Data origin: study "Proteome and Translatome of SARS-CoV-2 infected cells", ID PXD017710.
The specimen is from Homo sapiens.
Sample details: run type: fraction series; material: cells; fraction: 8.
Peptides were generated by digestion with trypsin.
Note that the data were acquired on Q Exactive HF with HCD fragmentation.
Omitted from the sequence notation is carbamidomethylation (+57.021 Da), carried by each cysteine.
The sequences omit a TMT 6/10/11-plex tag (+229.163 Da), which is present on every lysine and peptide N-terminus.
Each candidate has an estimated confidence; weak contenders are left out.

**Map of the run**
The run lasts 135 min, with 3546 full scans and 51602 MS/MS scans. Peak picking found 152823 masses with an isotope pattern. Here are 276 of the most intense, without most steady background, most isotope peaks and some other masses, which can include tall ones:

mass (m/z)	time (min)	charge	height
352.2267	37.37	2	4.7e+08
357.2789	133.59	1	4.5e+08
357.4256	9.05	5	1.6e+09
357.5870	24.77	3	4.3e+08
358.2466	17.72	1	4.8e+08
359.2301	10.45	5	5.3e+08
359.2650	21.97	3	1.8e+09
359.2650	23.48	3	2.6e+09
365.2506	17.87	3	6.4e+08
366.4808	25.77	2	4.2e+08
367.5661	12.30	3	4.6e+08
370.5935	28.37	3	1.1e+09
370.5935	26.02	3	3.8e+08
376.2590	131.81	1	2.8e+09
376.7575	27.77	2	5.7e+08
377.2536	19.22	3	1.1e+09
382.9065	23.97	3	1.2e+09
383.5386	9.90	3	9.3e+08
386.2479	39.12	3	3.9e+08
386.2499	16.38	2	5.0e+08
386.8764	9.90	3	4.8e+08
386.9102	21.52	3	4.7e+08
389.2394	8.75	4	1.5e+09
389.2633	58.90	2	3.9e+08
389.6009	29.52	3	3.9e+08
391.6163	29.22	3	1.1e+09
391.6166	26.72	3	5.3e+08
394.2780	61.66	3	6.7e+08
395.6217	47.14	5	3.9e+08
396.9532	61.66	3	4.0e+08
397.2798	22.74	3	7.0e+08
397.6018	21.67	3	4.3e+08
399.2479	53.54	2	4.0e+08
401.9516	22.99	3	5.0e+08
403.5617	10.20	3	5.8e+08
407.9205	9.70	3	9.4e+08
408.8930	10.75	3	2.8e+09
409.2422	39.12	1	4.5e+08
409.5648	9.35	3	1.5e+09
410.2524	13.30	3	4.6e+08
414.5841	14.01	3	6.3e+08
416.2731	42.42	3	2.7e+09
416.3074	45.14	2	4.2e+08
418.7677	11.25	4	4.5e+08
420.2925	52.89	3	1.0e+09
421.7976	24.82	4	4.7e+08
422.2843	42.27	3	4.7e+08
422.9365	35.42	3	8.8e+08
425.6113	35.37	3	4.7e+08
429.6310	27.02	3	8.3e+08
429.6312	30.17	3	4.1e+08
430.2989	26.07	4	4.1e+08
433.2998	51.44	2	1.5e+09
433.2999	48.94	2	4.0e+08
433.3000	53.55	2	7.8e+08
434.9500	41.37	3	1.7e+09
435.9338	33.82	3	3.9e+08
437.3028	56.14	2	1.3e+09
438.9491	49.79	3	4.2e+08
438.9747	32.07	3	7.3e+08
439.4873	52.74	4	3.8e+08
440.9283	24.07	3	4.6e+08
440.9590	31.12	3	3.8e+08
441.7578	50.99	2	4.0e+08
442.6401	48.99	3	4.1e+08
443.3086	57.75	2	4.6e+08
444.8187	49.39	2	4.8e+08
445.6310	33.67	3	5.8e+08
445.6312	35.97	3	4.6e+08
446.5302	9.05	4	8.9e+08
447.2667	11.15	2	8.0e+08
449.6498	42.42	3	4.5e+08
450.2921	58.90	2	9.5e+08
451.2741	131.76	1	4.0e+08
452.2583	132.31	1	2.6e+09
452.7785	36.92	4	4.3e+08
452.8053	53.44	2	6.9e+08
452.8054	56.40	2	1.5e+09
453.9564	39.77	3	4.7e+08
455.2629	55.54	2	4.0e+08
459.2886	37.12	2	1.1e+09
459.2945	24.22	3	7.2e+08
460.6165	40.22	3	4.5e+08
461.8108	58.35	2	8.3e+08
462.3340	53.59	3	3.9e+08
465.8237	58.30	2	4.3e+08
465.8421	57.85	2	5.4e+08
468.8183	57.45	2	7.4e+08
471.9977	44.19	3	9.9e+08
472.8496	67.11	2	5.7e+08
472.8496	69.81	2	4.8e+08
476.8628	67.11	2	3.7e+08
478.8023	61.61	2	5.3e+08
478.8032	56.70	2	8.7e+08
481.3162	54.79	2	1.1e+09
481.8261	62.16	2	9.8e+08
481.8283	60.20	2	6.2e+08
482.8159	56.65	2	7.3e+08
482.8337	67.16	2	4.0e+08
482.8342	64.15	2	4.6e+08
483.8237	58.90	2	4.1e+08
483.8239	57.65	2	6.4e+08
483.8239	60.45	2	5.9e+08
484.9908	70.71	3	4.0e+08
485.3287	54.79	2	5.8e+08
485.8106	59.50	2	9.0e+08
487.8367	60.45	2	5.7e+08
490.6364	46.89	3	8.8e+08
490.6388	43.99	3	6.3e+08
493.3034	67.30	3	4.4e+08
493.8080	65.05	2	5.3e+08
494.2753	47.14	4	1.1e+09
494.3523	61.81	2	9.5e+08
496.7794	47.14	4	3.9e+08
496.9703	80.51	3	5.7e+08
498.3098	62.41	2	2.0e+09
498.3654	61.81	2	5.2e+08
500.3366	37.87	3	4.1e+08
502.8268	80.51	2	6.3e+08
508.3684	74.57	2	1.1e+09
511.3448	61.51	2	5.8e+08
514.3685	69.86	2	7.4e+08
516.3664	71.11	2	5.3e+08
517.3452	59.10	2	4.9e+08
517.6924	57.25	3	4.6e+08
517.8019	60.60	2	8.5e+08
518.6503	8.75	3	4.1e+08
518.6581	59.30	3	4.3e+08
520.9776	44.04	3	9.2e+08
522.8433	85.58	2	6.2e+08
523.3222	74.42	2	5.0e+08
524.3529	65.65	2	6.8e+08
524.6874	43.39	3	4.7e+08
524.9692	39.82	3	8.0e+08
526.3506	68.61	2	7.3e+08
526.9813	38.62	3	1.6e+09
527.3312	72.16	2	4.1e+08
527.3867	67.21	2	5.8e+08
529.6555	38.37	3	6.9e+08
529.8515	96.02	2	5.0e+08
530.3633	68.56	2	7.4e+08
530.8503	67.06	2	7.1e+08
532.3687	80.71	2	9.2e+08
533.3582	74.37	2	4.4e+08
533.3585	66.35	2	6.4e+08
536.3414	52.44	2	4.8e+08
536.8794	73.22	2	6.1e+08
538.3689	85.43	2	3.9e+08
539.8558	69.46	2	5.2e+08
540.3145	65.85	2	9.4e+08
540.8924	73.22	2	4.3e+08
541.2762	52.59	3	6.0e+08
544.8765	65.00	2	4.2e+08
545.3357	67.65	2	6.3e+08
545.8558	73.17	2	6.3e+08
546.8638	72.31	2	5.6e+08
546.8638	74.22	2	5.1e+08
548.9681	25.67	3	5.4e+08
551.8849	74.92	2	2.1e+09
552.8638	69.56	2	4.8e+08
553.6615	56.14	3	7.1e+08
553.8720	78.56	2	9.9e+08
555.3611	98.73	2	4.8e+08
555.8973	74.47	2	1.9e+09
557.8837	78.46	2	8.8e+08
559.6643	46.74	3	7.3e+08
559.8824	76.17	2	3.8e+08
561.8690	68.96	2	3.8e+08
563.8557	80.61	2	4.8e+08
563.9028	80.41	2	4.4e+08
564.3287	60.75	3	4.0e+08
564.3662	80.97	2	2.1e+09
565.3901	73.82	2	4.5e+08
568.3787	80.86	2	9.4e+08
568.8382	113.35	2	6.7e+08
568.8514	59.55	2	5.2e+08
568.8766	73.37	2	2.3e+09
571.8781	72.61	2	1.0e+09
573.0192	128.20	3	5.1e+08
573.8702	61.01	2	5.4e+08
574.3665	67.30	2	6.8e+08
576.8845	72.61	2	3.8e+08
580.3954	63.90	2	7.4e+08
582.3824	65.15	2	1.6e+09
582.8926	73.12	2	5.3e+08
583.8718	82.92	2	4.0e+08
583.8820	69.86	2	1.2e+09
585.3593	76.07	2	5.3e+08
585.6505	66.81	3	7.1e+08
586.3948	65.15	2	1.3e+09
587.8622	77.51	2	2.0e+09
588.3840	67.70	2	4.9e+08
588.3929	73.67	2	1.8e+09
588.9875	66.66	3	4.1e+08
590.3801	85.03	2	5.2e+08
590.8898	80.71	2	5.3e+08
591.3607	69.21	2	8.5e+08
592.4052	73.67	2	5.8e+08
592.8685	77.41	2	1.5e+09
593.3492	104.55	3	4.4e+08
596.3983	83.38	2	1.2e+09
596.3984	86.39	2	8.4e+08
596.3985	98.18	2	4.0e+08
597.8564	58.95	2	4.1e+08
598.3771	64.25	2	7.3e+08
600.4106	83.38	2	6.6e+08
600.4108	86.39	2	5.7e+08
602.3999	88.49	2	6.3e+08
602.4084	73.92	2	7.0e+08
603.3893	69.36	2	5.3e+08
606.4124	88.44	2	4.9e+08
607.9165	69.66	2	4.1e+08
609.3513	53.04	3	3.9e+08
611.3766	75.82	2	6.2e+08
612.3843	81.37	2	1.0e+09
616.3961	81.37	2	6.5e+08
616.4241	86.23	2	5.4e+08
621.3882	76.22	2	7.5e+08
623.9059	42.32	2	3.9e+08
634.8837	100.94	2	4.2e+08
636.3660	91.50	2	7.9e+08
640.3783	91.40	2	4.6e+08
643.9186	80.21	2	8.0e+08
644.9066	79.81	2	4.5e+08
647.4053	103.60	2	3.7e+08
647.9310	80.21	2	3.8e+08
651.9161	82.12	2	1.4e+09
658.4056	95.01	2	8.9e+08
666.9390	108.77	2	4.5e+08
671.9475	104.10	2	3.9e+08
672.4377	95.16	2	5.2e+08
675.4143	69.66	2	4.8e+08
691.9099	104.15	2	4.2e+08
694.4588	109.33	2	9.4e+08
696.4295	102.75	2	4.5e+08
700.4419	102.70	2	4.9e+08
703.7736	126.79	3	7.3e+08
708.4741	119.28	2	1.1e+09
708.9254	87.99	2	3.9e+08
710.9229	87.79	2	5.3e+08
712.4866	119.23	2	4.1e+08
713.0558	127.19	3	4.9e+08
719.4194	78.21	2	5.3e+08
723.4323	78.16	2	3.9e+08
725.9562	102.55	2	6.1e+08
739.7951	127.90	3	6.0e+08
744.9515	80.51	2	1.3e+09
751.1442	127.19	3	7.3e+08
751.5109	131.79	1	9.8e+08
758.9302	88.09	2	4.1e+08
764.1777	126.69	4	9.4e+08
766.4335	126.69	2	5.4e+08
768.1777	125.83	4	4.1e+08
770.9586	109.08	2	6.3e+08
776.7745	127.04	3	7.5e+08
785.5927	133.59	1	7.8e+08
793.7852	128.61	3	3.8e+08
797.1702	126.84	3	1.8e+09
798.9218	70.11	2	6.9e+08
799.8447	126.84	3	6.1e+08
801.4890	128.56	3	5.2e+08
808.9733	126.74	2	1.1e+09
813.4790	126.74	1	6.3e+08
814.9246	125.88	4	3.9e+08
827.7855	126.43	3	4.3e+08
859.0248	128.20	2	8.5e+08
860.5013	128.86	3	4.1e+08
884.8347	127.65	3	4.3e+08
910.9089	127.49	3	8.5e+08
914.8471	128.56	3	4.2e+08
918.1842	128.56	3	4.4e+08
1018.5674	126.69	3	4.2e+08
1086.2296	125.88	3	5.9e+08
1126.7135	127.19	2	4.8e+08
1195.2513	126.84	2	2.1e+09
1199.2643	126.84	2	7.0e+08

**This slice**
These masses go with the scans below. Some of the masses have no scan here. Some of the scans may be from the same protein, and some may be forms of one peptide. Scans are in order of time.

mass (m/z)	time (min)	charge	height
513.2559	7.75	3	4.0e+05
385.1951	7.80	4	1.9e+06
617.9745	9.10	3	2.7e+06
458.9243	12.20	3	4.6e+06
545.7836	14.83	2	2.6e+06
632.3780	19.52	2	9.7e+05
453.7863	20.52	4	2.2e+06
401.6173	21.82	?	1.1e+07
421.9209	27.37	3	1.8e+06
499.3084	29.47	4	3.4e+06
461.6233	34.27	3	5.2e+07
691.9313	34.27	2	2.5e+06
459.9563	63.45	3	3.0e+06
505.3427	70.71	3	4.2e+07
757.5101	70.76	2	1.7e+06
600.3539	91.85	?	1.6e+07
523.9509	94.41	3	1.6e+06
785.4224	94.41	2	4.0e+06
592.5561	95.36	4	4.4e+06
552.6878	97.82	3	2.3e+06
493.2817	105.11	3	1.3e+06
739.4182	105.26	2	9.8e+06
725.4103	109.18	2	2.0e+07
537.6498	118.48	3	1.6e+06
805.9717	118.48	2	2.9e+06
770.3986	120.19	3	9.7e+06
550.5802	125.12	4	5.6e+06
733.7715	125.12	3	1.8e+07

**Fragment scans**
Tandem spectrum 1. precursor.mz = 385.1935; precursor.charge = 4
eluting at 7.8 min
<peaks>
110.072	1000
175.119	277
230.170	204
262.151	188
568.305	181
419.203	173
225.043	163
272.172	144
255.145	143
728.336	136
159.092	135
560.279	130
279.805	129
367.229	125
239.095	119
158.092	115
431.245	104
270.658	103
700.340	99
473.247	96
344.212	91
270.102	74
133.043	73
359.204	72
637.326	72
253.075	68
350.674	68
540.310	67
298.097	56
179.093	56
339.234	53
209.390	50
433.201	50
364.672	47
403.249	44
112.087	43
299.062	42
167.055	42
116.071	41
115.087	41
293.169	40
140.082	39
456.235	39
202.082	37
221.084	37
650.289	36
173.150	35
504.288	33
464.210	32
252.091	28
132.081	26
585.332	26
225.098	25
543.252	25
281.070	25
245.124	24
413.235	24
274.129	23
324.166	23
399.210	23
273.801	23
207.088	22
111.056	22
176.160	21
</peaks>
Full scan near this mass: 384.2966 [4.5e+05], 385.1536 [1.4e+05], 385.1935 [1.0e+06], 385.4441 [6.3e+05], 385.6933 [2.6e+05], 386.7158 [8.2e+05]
Best hit: NSHCHLSNSPR, probability 99%
Matched peaks:
H immonium: 110.07
y1: 175.12
whole tag: 230.17
b3: 568.31
y2: 272.17
y2-NH3: 255.15
b4: 728.34
y5: 560.28
y1-NH3: 158.09
b2: 431.25
a4: 700.34
y4: 473.25
b1: 344.21
internal-HC-CO: 270.10
C(cam) immonium: 133.04
y3: 359.20
a3: 540.31
internal-HC: 298.10
b5++: 433.20
b4++: 364.67
a2: 403.25
R-NH3 immonium: 112.09
internal-SN: 202.08
internal-SH: 225.10
y5-NH3: 543.25
b2-H2O: 413.24
internal-SH-H2O: 207.09

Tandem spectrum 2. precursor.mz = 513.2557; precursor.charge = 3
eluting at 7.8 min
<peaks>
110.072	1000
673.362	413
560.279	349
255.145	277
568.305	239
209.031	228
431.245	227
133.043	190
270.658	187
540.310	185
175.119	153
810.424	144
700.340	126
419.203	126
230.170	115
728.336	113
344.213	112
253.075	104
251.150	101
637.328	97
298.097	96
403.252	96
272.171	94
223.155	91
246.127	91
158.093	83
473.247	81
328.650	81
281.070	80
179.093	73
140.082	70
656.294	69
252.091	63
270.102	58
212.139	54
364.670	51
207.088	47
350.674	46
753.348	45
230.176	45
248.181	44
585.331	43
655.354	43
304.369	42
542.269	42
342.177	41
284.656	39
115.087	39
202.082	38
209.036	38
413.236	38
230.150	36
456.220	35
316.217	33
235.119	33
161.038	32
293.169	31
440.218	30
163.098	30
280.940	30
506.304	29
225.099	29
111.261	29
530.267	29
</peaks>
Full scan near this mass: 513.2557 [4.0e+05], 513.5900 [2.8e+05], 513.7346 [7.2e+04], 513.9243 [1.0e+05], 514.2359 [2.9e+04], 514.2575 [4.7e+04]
The same neutral mass as scan 1, at another charge and at about the same time. Shared peaks include scan 1's b2, b3, b4, b4++, y1, y2, y4 and y5.
Best hit: NSHCHLSNSPR, probability 99%
Matched peaks:
H immonium: 110.07
y6: 673.36
y5: 560.28
y2-NH3: 255.15
b3: 568.31
b2: 431.25
C(cam) immonium: 133.04
a3: 540.31
y1: 175.12
y7: 810.42
a4: 700.34
whole tag: 230.17
b4: 728.34
b1: 344.21
internal-HL: 251.15
internal-HC: 298.10
a2: 403.25
y2: 272.17
internal-HL-CO: 223.16
y1-NH3: 158.09
y4: 473.25
internal-HC-CO: 270.10
b4++: 364.67
internal-SH-H2O: 207.09
y6-H2O: 655.35
y5-H2O: 542.27
y3-NH3: 342.18
b3++: 284.66
internal-SN: 202.08
b2-H2O: 413.24
y4-NH3: 456.22
a1: 316.22
internal-SH: 225.10

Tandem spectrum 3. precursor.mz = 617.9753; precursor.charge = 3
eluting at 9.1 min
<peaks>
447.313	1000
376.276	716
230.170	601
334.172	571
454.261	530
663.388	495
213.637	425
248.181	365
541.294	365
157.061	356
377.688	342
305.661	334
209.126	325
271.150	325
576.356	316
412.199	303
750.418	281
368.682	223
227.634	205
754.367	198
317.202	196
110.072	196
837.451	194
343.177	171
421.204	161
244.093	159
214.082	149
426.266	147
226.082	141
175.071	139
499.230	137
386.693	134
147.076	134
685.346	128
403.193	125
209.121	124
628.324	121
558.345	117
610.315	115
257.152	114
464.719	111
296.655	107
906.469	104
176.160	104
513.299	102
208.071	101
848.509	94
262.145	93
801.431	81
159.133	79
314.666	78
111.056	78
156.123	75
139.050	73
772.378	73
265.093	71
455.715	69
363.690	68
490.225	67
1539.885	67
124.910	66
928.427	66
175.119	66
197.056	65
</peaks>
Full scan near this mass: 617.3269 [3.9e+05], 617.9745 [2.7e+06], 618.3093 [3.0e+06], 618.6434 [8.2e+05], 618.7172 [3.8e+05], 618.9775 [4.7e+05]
Best hit: unidentified

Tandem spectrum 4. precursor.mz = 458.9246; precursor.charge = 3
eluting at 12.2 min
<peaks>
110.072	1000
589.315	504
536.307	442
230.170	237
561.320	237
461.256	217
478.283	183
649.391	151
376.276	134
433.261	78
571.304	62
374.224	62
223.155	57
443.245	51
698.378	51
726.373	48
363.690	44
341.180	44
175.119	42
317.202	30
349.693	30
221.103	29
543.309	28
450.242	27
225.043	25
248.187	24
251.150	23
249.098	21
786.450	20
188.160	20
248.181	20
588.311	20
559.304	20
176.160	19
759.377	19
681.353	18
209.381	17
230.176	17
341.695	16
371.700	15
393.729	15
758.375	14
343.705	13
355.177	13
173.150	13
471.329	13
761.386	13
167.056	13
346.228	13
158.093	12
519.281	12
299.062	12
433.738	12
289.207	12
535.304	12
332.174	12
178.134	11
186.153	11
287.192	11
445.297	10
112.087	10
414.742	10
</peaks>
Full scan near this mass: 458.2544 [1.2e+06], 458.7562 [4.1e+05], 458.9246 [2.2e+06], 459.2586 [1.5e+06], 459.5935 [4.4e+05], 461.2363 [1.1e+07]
Best hit: SGSQHICK, probability 99%
Matched peaks:
H immonium: 110.07
b4: 589.32
y2: 536.31
whole tag: 230.17
a4: 561.32
b3: 461.26
y3: 649.39
y1: 376.28
a3: 433.26
b4-H2O: 571.30
b2: 374.22
internal-HI-CO: 223.16
b3-H2O: 443.25
a5: 698.38
b5: 726.37
b5++: 363.69
b1: 317.20
internal-HI: 251.15
y4: 786.45
y4++: 393.73
b5-NH3++: 355.18
a2: 346.23
y2-NH3: 519.28
a1: 289.21

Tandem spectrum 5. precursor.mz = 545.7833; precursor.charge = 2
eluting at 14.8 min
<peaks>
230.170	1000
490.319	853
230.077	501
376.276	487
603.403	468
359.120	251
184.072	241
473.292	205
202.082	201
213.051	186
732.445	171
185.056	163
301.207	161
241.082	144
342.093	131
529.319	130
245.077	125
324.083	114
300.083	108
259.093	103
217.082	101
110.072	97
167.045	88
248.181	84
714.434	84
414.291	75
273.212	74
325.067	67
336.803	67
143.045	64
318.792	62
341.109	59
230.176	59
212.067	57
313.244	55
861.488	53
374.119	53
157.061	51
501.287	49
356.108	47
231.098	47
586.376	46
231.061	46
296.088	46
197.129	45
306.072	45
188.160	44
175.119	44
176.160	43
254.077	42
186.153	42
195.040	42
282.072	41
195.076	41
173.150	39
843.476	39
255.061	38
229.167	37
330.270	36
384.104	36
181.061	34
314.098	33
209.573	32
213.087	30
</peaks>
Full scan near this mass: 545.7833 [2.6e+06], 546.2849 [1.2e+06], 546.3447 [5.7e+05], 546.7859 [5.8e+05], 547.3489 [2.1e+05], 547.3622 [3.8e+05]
Best hit: not identified

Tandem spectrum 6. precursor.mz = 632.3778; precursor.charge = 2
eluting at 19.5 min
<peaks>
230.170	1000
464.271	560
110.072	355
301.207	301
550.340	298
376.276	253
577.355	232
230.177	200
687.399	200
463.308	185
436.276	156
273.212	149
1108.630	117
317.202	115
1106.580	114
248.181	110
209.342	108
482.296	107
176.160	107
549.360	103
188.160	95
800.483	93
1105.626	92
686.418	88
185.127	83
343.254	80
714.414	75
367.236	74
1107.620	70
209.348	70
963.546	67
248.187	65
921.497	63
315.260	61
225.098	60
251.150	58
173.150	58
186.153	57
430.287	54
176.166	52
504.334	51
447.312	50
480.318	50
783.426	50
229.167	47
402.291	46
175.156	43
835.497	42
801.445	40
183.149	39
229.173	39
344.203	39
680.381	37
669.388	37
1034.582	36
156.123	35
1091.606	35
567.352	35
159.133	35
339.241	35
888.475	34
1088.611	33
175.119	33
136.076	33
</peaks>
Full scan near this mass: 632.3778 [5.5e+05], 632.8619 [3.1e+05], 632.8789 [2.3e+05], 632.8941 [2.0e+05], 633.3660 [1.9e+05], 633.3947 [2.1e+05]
Best hit: AYIHSSK, probability 80%; alternatively another sequence or form, probability 20%
Matched peaks:
whole tag: 230.17
b2: 464.27
H immonium: 110.07
b1: 301.21
y3: 550.34
y1: 376.28
b3: 577.36
y4: 687.40
y2: 463.31
a2: 436.28
a1: 273.21
a3: 549.36
y5: 800.48
a4: 686.42
b4: 714.41
y6: 963.55
internal-HS: 225.10
internal-IH: 251.15
b5: 801.45
y4++: 344.20
y4-H2O: 669.39
b6: 888.48
Y immonium: 136.08

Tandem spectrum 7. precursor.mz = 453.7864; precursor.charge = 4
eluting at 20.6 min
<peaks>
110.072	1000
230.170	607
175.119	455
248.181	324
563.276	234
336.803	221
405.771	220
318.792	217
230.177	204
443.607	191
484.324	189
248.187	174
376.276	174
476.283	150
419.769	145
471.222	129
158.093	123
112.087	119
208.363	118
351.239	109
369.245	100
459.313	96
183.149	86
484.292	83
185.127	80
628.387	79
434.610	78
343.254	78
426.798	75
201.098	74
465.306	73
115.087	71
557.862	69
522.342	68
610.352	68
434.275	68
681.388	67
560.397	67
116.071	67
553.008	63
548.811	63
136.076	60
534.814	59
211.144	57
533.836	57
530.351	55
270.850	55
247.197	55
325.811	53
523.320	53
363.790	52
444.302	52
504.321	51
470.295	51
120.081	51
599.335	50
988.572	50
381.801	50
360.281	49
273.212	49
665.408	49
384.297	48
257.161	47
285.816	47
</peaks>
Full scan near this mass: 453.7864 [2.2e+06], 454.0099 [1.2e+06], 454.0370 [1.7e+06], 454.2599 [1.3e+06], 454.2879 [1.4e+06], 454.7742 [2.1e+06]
Best hit: RPGSAATTKPIVR, probability 90%
Matched peaks:
whole tag: 230.17
y1: 175.12
b9+++: 443.61
y4: 484.32
y1-NH3: 158.09
R-NH3 immonium: 112.09
y10-NH3++: 628.39
y8++: 557.86
y7++: 522.34
b4-NH3: 610.35
b5-NH3: 681.39
b3-NH3: 523.32
y11++: 665.41
y2-NH3: 257.16

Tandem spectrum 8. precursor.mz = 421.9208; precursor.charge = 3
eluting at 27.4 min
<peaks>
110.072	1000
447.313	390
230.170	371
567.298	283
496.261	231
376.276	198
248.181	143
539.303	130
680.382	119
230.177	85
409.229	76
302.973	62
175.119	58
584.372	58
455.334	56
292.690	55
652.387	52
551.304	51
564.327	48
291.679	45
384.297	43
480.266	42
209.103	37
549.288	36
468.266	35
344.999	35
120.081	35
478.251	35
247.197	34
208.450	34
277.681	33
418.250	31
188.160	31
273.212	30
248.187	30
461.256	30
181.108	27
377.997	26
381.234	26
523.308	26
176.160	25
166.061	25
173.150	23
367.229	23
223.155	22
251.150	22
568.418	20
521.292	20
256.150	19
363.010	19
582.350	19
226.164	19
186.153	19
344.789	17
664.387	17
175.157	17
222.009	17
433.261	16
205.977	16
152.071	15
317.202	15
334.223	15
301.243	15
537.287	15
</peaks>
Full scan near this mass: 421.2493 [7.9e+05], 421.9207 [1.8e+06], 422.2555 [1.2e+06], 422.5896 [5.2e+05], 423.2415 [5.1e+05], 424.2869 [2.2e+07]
Best hit: IYSSHAK, probability 80%; alternatively another sequence or form, probability 20%
Matched peaks:
H immonium: 110.07
y2: 447.31
whole tag: 230.17
y1: 376.28
b4: 680.38
y3: 584.37
y3++: 292.69
a4: 652.39
internal-HA: 209.10
y6++: 461.26
internal-HA-CO: 181.11

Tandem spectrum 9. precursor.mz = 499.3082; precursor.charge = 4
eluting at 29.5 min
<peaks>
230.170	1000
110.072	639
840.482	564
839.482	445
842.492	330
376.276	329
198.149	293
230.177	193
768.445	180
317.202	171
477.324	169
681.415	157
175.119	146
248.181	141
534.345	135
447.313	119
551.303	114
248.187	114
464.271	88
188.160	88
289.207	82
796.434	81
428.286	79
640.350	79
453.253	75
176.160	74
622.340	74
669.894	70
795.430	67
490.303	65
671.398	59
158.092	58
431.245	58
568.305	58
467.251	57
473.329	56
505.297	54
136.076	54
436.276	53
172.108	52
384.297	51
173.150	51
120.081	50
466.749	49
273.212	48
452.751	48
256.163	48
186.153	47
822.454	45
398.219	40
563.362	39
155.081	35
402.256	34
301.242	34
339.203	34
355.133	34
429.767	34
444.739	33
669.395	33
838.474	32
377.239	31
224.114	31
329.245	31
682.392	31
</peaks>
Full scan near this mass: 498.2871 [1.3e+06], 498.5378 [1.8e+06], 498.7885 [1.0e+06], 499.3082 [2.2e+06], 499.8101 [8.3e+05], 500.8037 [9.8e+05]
Best hit: no reliable match

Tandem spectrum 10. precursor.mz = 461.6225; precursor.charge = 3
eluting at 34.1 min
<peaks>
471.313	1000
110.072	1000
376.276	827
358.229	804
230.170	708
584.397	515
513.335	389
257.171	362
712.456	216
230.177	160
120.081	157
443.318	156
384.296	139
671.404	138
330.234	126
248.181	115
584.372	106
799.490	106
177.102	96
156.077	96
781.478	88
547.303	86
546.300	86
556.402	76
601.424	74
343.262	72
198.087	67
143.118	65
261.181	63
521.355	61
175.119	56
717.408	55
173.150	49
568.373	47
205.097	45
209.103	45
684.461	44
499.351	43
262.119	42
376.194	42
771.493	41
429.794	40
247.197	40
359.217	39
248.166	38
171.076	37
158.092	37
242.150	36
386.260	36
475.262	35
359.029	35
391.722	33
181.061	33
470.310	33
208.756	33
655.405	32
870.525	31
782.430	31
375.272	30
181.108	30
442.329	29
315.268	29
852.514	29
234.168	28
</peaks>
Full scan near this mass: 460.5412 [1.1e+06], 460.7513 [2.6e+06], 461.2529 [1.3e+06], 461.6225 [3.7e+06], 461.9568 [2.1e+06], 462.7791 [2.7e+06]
Best hit: QLLQSAHK, probability 99%
Matched peaks:
b2: 471.31
H immonium: 110.07
y1: 376.28
b1: 358.23
whole tag: 230.17
b3: 584.40
y2: 513.34
y2++: 257.17
b4: 712.46
a2: 443.32
y4: 671.40
a1: 330.23
y3: 584.37
b5: 799.49
b5-H2O: 781.48
a3: 556.40
internal-AH: 209.10
a4: 684.46
a5: 771.49
internal-LQ: 242.15
y5-NH3++: 391.72
b6: 870.53
y5-NH3: 782.43
internal-AH-CO: 181.11
b6-H2O: 852.51

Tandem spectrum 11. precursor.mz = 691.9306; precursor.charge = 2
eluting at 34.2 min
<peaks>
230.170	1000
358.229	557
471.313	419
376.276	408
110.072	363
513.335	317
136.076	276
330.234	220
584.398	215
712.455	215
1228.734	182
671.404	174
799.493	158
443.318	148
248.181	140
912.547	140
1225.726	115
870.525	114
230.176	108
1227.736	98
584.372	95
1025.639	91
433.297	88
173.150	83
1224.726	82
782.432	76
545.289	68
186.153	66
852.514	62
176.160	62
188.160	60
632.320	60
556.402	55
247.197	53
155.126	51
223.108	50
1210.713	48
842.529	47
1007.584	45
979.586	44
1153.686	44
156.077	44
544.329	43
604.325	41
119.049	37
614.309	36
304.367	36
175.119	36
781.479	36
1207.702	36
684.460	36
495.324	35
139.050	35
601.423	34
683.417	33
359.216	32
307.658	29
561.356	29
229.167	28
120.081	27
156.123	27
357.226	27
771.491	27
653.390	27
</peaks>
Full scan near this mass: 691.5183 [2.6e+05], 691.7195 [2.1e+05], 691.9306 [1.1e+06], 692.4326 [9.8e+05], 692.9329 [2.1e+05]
Same neutral mass as scan 10, in a different charge state and at about the same time. The peaks in common include scan 10's b3, b4, b5, b6, y1, y2, y3 and y4.
Best hit: QLLQSAHK, probability 99%
Matched peaks:
whole tag: 230.17
b1: 358.23
b2: 471.31
y1: 376.28
H immonium: 110.07
y2: 513.34
a1: 330.23
b3: 584.40
b4: 712.46
y4: 671.40
b5: 799.49
a2: 443.32
y6: 912.55
b6: 870.53
y3: 584.37
y7: 1025.64
y5-NH3: 782.43
b6-H2O: 852.51
a3: 556.40
a6: 842.53
b7: 1007.58
a7: 979.59
b5-H2O: 781.48
a4: 684.46
y2-H2O: 495.32
prec-NH3++: 683.42
a5: 771.49
y4-H2O: 653.39

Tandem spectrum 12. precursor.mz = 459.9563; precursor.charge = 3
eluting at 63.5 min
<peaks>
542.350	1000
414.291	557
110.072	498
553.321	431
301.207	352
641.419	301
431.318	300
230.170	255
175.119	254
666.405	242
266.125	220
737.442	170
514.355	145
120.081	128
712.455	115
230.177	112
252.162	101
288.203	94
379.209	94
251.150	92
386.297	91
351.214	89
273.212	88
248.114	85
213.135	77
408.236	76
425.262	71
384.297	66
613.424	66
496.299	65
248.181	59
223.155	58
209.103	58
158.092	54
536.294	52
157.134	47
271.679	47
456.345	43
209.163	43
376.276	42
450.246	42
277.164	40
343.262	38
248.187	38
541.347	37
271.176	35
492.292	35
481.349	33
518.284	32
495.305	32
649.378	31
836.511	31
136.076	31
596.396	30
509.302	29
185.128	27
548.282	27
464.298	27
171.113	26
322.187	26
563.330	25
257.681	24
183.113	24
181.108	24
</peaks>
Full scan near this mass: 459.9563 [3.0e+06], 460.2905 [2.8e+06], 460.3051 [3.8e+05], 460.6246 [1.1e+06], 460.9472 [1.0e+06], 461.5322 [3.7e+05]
Best hit: ALQVALGAHLR, probability 99%
Matched peaks:
b3: 542.35
b2: 414.29
H immonium: 110.07
y5: 553.32
b1: 301.21
b4: 641.42
whole tag: 230.17
y1: 175.12
y6: 666.41
internal-GAH: 266.13
y7: 737.44
a3: 514.36
b5: 712.46
y2: 288.20
internal-LGAH: 379.21
internal-HL: 251.15
a2: 386.30
a1: 273.21
y3++: 213.14
y3-NH3: 408.24
y3: 425.26
a4: 613.42
y4: 496.30
internal-HL-CO: 223.16
internal-AH: 209.10
y1-NH3: 158.09
y5-NH3: 536.29
internal-AL-CO: 157.13
y5++: 277.16
y2-NH3: 271.18
y6-NH3: 649.38
y8: 836.51
internal-AL: 185.13
internal-VA: 171.11
internal-AHL: 322.19
internal-AH-CO: 181.11

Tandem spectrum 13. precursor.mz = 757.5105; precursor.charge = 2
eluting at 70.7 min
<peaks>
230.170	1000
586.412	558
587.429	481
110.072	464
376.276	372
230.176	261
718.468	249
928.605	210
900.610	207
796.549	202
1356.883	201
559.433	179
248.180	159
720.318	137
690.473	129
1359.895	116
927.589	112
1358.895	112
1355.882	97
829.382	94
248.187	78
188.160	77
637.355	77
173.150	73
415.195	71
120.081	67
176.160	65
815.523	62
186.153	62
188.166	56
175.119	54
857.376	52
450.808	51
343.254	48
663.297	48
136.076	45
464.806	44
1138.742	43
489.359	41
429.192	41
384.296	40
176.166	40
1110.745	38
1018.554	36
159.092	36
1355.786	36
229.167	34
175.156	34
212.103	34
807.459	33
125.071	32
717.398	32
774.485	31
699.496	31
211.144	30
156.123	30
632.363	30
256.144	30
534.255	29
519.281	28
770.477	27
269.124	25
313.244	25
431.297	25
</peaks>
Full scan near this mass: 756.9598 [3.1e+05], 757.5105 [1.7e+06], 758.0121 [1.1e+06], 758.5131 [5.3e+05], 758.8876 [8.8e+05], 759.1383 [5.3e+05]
Best hit: KMPLPLK, probability 99%
Matched peaks:
whole tag: 230.17
y3: 586.41
b1: 587.43
y1: 376.28
b2: 718.47
b4: 928.61
a4: 900.61
y5: 796.55
a1: 559.43
a2: 690.47
y6: 927.59
b3: 815.52
b4++: 464.81
b6: 1138.74
y2: 489.36
a6: 1110.75
y4: 699.50

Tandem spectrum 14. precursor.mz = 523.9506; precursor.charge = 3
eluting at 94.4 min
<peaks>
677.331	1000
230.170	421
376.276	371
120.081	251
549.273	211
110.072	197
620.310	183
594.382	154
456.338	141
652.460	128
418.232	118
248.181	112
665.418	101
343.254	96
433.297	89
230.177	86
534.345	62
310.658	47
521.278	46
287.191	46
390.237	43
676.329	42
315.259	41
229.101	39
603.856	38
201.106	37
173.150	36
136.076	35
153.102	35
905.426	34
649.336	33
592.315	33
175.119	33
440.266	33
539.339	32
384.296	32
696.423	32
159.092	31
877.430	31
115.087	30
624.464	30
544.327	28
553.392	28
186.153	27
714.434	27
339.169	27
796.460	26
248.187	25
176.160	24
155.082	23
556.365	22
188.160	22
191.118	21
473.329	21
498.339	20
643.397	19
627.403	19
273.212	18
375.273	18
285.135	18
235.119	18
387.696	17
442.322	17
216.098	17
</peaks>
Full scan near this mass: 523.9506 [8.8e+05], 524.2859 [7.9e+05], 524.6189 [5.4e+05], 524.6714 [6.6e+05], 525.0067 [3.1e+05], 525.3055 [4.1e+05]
Best hit: GMMAGPMAAFK, probability 99%
Matched peaks:
b5: 677.33
whole tag: 230.17
y1: 376.28
F immonium: 120.08
b3: 549.27
b4: 620.31
y3: 594.38
b2: 418.23
y4: 665.42
a3: 521.28
b1: 287.19
a2: 390.24
internal-PM: 229.10
internal-PM-CO: 201.11
b7: 905.43
a5: 649.34
a4: 592.32
a7: 877.43
y5: 796.46
internal-GP: 155.08

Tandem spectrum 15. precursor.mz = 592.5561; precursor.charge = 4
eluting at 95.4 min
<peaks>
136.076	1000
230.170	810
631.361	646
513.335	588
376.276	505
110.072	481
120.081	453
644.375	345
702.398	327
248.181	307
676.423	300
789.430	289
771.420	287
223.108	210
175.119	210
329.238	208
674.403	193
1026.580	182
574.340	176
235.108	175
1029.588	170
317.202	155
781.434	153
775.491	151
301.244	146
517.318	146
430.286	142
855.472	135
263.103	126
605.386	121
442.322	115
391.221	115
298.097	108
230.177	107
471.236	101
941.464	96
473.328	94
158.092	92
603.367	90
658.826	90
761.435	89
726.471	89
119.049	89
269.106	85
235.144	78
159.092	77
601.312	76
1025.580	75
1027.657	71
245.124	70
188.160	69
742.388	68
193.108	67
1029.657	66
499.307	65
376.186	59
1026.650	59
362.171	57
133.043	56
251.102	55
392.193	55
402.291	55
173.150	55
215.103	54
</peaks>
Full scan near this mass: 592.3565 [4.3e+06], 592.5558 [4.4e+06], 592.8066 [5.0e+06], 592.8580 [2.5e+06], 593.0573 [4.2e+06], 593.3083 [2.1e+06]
Best hit: SLSGGASYVDFLCHMHK, probability 99%
Matched peaks:
Y immonium: 136.08
whole tag: 230.17
b5: 631.36
y2: 513.34
y1: 376.28
H immonium: 110.07
F immonium: 120.08
y3: 644.38
b6: 702.40
b7: 789.43
b7-H2O: 771.42
internal-SY-CO: 223.11
a6: 674.40
b4: 574.34
internal-DF-CO: 235.11
b1: 317.20
y4: 781.43
b3: 517.32
b2: 430.29
internal-DF: 263.10
y4++: 391.22
internal-CH: 298.10
y5++: 471.24
y5: 941.46
a5: 603.37
y8++: 658.83
a7: 761.44
internal-HM: 269.11
y7++: 601.31
b3-H2O: 499.31
internal-DFL: 376.19
internal-VDF: 362.17
C(cam) immonium: 133.04
internal-SY: 251.10
a2: 402.29
internal-VD: 215.10

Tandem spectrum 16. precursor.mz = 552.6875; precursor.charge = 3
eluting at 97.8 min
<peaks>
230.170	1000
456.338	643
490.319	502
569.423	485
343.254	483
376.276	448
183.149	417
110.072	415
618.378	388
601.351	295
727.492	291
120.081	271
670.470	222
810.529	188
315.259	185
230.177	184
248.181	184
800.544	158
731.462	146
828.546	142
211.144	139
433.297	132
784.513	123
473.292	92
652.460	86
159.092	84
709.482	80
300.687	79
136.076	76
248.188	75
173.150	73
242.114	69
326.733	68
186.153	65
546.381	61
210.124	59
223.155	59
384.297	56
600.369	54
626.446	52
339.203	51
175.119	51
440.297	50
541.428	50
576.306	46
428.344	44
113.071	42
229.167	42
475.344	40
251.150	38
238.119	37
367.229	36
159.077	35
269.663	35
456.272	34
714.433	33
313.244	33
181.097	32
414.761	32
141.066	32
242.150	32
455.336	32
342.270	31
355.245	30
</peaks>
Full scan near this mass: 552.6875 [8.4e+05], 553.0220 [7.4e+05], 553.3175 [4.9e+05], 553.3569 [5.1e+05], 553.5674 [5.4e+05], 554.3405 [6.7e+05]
Best hit: LLLTGTPLQNK, probability 60%; alternatively ILLTGTPLQNK, probability 35%
Leucine and isoleucine cannot be told apart here.
Matched peaks (best match):
whole tag: 230.17
b2: 456.34
y2: 490.32
b3: 569.42
b1: 343.25
y1: 376.28
internal-PL-CO: 183.15
y3: 618.38
y3-NH3: 601.35
b5: 727.49
b4: 670.47
b6-H2O: 810.53
a1: 315.26
a6: 800.54
y4: 731.46
b6: 828.55
internal-PL: 211.14
y2-NH3: 473.29
b4-H2O: 652.46
b5-H2O: 709.48
y3-H2O: 600.37
internal-PLQ: 339.20
a3: 541.43
a2: 428.34
internal-TG: 159.08
y4-NH3: 714.43
y5++: 414.76
internal-TG-H2O: 141.07
internal-LQ: 242.15

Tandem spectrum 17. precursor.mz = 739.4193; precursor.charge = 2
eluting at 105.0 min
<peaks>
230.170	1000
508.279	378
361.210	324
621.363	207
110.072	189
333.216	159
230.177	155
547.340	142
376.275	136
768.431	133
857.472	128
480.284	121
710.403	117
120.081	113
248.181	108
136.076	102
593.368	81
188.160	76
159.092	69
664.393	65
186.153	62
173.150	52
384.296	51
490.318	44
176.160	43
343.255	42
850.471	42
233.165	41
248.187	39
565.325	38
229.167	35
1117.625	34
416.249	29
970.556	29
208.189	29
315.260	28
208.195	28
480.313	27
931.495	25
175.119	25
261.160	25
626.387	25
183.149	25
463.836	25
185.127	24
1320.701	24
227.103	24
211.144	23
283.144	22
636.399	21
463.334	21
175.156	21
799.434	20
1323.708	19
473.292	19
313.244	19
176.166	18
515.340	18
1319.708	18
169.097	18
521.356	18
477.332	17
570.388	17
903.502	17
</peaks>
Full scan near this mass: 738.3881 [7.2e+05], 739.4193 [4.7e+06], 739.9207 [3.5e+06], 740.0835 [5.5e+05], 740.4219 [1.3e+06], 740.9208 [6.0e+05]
Best hit: MFIFYGNK, probability 99%
Matched peaks:
whole tag: 230.17
b2: 508.28
b1: 361.21
b3: 621.36
a1: 333.22
y3: 547.34
y1: 376.28
b4: 768.43
y5: 857.47
a2: 480.28
y4: 710.40
F immonium: 120.08
Y immonium: 136.08
a3: 593.37
y2: 490.32
internal-FI-CO: 233.17
y7: 1117.63
y6: 970.56
b5: 931.50
internal-FI: 261.16
y2-NH3: 473.29
a5: 903.50

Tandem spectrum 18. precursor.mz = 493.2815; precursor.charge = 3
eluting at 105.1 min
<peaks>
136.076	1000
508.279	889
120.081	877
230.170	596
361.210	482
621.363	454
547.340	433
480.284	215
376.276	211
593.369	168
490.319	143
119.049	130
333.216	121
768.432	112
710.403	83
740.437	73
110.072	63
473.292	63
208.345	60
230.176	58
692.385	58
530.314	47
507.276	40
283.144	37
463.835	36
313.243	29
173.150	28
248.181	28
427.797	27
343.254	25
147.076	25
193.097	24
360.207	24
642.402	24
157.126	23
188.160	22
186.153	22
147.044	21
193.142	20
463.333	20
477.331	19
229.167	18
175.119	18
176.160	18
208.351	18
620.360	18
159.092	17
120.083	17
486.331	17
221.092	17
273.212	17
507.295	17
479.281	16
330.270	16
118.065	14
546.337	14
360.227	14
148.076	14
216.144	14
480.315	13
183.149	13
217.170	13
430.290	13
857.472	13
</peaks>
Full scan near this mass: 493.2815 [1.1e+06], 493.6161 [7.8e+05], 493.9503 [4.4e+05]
Same neutral mass as scan 17, at another charge and at about the same time. Recurring here: that scan's b2, b3, b4, y1, y2, y3, y4 and y5.
Best hit: MFIFYGNK, probability 99%
Matched peaks:
Y immonium: 136.08
b2: 508.28
F immonium: 120.08
whole tag: 230.17
b1: 361.21
b3: 621.36
y3: 547.34
a2: 480.28
y1: 376.28
a3: 593.37
y2: 490.32
a1: 333.22
b4: 768.43
y4: 710.40
a4: 740.44
y2-NH3: 473.29
y3-NH3: 530.31
internal-YG-CO: 193.10
internal-YG: 221.09
y5: 857.47

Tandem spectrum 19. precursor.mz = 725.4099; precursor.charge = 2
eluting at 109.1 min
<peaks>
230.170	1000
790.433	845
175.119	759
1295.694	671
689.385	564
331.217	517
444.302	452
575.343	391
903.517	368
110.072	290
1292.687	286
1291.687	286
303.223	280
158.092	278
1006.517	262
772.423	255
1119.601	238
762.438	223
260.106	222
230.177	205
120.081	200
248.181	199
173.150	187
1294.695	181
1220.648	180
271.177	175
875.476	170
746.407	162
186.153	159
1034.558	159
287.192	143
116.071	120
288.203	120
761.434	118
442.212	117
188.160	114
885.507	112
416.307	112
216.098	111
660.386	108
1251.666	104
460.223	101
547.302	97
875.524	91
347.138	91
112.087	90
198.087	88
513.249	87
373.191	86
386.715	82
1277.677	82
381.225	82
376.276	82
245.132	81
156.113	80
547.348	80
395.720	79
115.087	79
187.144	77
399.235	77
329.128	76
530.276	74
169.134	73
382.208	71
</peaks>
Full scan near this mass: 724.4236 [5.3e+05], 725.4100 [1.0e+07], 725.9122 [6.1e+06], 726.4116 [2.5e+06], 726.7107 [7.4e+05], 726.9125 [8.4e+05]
Best hit: TLMNTIMQLR, probability 99%
Matched peaks:
whole tag: 230.17
b5: 790.43
y1: 175.12
b4: 689.39
b1: 331.22
b2: 444.30
b3: 575.34
b6: 903.52
a1: 303.22
y1-NH3: 158.09
y8: 1006.52
b5-H2O: 772.42
y9: 1119.60
a5: 762.44
internal-MQ: 260.11
y2-NH3: 271.18
y7: 875.48
b7: 1034.56
y2: 288.20
y6: 761.43
b6-H2O: 885.51
a2: 416.31
internal-NT: 216.10
y5: 660.39
internal-LMNT: 460.22
y4: 547.30
a6: 875.52
internal-MNT: 347.14
R-NH3 immonium: 112.09
internal-NT-H2O: 198.09
internal-IMQ: 373.19
y6++: 381.23
internal-LM: 245.13
a3: 547.35
y3-NH3: 399.24
internal-MNT-H2O: 329.13
y4-NH3: 530.28

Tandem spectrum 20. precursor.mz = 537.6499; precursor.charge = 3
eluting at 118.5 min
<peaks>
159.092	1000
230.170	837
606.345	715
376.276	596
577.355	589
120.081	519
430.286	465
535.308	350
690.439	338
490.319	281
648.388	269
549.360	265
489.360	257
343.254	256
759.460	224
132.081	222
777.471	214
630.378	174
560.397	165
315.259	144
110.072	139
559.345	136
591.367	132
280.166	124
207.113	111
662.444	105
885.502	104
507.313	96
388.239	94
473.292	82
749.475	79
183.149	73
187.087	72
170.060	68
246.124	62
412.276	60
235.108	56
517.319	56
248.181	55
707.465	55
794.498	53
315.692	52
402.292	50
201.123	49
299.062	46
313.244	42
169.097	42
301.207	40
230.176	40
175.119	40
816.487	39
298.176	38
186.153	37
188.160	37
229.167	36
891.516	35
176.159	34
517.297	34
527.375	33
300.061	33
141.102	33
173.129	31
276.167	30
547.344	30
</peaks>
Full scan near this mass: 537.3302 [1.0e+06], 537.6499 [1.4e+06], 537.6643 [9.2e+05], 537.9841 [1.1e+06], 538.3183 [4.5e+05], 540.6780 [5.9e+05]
Best hit: LSFLSWGTNK, probability 99%
Matched peaks:
W immonium: 159.09
whole tag: 230.17
y1: 376.28
b3: 577.36
F immonium: 120.08
b2: 430.29
b4: 690.44
y2: 490.32
y4: 648.39
a3: 549.36
b1: 343.25
b5-H2O: 759.46
b5: 777.47
y4-H2O: 630.38
a1: 315.26
b3-H2O: 559.35
y3: 591.37
internal-SF-CO: 207.11
a4: 662.44
y2-NH3: 473.29
a5: 749.48
b2-H2O: 412.28
internal-SF: 235.11
y4-H2O++: 315.69
a2: 402.29
internal-LS: 201.12
internal-LS-CO: 173.13
Likely co-fragmented peptide: ASFAPISFAIK/3 at m/z 537.33, with b2 388.24, y2 489.36, b3 535.31, y3 560.40, b4 606.35, y4 707.47, y5 794.50, b6 816.49

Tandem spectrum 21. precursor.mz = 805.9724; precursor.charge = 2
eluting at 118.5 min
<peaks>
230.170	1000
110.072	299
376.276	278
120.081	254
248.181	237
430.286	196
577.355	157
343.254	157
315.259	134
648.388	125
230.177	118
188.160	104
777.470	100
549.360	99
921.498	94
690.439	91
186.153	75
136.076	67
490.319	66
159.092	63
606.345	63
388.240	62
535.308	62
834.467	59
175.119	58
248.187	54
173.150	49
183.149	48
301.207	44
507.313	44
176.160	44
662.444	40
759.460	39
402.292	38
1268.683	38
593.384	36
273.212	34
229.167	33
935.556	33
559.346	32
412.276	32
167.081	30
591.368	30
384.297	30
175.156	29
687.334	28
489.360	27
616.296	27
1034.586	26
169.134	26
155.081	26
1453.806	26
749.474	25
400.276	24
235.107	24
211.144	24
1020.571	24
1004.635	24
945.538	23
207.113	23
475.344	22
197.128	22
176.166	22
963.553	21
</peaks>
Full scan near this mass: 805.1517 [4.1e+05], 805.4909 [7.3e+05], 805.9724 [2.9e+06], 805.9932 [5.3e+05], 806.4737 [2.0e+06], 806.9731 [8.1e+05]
Same neutral mass as scan 20, in a different charge state and at about the same time. Recurring here: scan 20's b2, b3, b4, b5, y1, y2, y3 and y4.
Best hit: LSFLSWGTNK, probability 99%
Matched peaks:
whole tag: 230.17
y1: 376.28
F immonium: 120.08
b2: 430.29
b3: 577.36
b1: 343.25
a1: 315.26
y4: 648.39
b5: 777.47
a3: 549.36
y6: 921.50
b4: 690.44
y2: 490.32
W immonium: 159.09
y5: 834.47
a4: 662.44
b5-H2O: 759.46
a2: 402.29
y9: 1268.68
a6: 935.56
b3-H2O: 559.35
b2-H2O: 412.28
y3: 591.37
y7: 1034.59
a5: 749.47
internal-SF: 235.11
b7: 1020.57
b6-H2O: 945.54
internal-SF-CO: 207.11
b6: 963.55

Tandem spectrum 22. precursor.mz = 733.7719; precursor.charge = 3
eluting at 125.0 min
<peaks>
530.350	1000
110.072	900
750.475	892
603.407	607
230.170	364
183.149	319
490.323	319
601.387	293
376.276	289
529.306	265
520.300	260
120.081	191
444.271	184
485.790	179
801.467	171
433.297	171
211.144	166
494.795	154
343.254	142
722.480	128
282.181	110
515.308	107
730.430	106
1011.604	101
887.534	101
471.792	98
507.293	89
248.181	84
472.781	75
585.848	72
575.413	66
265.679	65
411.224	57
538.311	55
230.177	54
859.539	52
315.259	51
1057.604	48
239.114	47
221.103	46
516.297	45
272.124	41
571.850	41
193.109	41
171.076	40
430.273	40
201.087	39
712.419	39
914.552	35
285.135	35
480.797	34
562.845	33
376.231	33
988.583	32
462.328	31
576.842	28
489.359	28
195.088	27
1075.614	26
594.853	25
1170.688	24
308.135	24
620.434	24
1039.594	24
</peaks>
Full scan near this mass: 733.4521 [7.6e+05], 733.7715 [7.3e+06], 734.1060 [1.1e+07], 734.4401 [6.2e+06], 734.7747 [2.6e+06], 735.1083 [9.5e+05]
Best hit: LFLFHTSLPIAEAPGK, probability 99%
Matched peaks:
y3: 530.35
H immonium: 110.07
b4: 750.48
b3: 603.41
whole tag: 230.17
internal-LP-CO: 183.15
b2: 490.32
y4: 601.39
y1: 376.28
b7-H2O++: 529.31
F immonium: 120.08
b5++: 444.27
b6-H2O++: 485.79
y6: 801.47
y2: 433.30
internal-LP: 211.14
b6++: 494.80
b1: 343.25
a4: 722.48
internal-PIA: 282.18
y5: 730.43
y8: 1011.60
b5: 887.53
b8-H2O++: 585.85
a3: 575.41
y3++: 265.68
internal-PIAE: 411.22
b7++: 538.31
a5: 859.54
a1: 315.26
b7-H2O: 1057.60
internal-HT: 239.11
internal-HT-H2O: 221.10
internal-AEA: 272.12
internal-AE: 201.09
y5-H2O: 712.42
y7: 914.55
internal-FH: 285.14
y9++: 562.85
b6: 988.58
a2: 462.33
b7: 1075.61
b8++: 594.85
b8-H2O: 1170.69

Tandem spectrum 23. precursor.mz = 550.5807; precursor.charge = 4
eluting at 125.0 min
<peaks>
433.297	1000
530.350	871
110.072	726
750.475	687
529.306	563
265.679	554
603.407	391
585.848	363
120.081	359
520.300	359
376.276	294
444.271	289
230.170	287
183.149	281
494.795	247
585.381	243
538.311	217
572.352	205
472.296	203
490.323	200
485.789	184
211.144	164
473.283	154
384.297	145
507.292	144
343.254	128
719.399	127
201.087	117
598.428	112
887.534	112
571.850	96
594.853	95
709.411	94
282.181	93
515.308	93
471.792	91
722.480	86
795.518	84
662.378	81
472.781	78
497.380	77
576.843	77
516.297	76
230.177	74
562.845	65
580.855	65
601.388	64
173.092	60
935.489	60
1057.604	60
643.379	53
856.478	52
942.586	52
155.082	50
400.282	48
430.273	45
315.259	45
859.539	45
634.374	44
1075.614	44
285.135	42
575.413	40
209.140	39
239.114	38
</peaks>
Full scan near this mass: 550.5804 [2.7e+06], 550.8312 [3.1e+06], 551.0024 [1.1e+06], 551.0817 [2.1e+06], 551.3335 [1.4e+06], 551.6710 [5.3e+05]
The same neutral mass as scan 22, at another charge and at about the same time. Recurring here: that scan's b7++, b8++, y1, y2, y3, y3++, y4 and y9++.
Best hit: LFLFHTSLPIAEAPGK, probability 99%
Matched peaks:
y2: 433.30
y3: 530.35
H immonium: 110.07
b4: 750.48
b7-H2O++: 529.31
y3++: 265.68
b3: 603.41
b8-H2O++: 585.85
F immonium: 120.08
y1: 376.28
b5++: 444.27
whole tag: 230.17
internal-LP-CO: 183.15
b6++: 494.80
b7++: 538.31
b2: 490.32
b6-H2O++: 485.79
internal-LP: 211.14
b1: 343.25
internal-AE: 201.09
b5: 887.53
b8++: 594.85
internal-PIA: 282.18
a4: 722.48
y9++: 562.85
y4: 601.39
internal-AE-CO: 173.09
b7-H2O: 1057.60
b9++: 643.38
internal-PG: 155.08
a1: 315.26
a5: 859.54
b9-H2O++: 634.37
b7: 1075.61
internal-FH: 285.14
a3: 575.41
internal-HT: 239.11

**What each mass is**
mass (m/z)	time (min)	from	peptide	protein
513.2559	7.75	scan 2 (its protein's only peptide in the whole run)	NSHCHLSNSPR	LAMA4 (rests on one peptide)
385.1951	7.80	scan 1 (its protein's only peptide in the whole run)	NSHCHLSNSPR	LAMA4 (rests on one peptide)
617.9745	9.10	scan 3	no label	-
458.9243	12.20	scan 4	SGSQHICK	PCIF1
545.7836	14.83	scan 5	no label	-
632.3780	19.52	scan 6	AYIHSSK (uncertain)	-
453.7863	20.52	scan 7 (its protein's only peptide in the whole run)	RPGSAATTKPIVR	CEP131 (rests on one peptide)
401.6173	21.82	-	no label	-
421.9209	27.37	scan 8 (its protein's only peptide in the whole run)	IYSSHAK (uncertain)	TAF9 (or a close relative), if the peptide is right (rests on one peptide)
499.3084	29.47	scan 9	no label	-
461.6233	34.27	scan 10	QLLQSAHK	CIAPIN1
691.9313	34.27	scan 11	QLLQSAHK	CIAPIN1
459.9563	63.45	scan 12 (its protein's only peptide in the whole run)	ALQVALGAHLR	GTPBP3 (rests on one peptide)
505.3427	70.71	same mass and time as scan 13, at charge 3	KMPLPLK	FARSB
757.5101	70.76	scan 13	KMPLPLK	FARSB
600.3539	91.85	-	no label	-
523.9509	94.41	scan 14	GMMAGPMAAFK	GLYR1
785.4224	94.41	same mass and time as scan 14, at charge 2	GMMAGPMAAFK	GLYR1
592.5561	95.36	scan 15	SLSGGASYVDFLCHMHK	SEC24C
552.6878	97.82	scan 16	LLLTGTPLQNK (I or L uncertain)	SMARCA4 (or a close relative)
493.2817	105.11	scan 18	MFIFYGNK	AP2A2
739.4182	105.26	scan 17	MFIFYGNK	AP2A2
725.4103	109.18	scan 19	TLMNTIMQLR	SMARCA4 (or a close relative)
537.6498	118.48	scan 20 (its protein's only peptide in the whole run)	LSFLSWGTNK	RHPN2 (or a close relative) (rests on one peptide)
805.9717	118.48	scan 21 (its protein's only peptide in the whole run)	LSFLSWGTNK	RHPN2 (or a close relative) (rests on one peptide)
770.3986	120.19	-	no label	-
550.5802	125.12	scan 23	LFLFHTSLPIAEAPGK	SEC24C
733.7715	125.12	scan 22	LFLFHTSLPIAEAPGK	SEC24C

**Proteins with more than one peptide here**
- Scans 15, 22 and 23: 2 peptides of Protein transport protein Sec24C (SEC24C, P53992). These scans cover residues 639-654 and 1071-1087 of its 1094 residues.
- Scans 16 and 19: 2 peptides of SWI/SNF-related matrix-associated actin-dependent regulator of chromatin subfamily A member 4 (SMARCA4, P51532). These scans cover residues 907-917 and 1034-1043 of its 1647 residues. Each could also come from a close relative.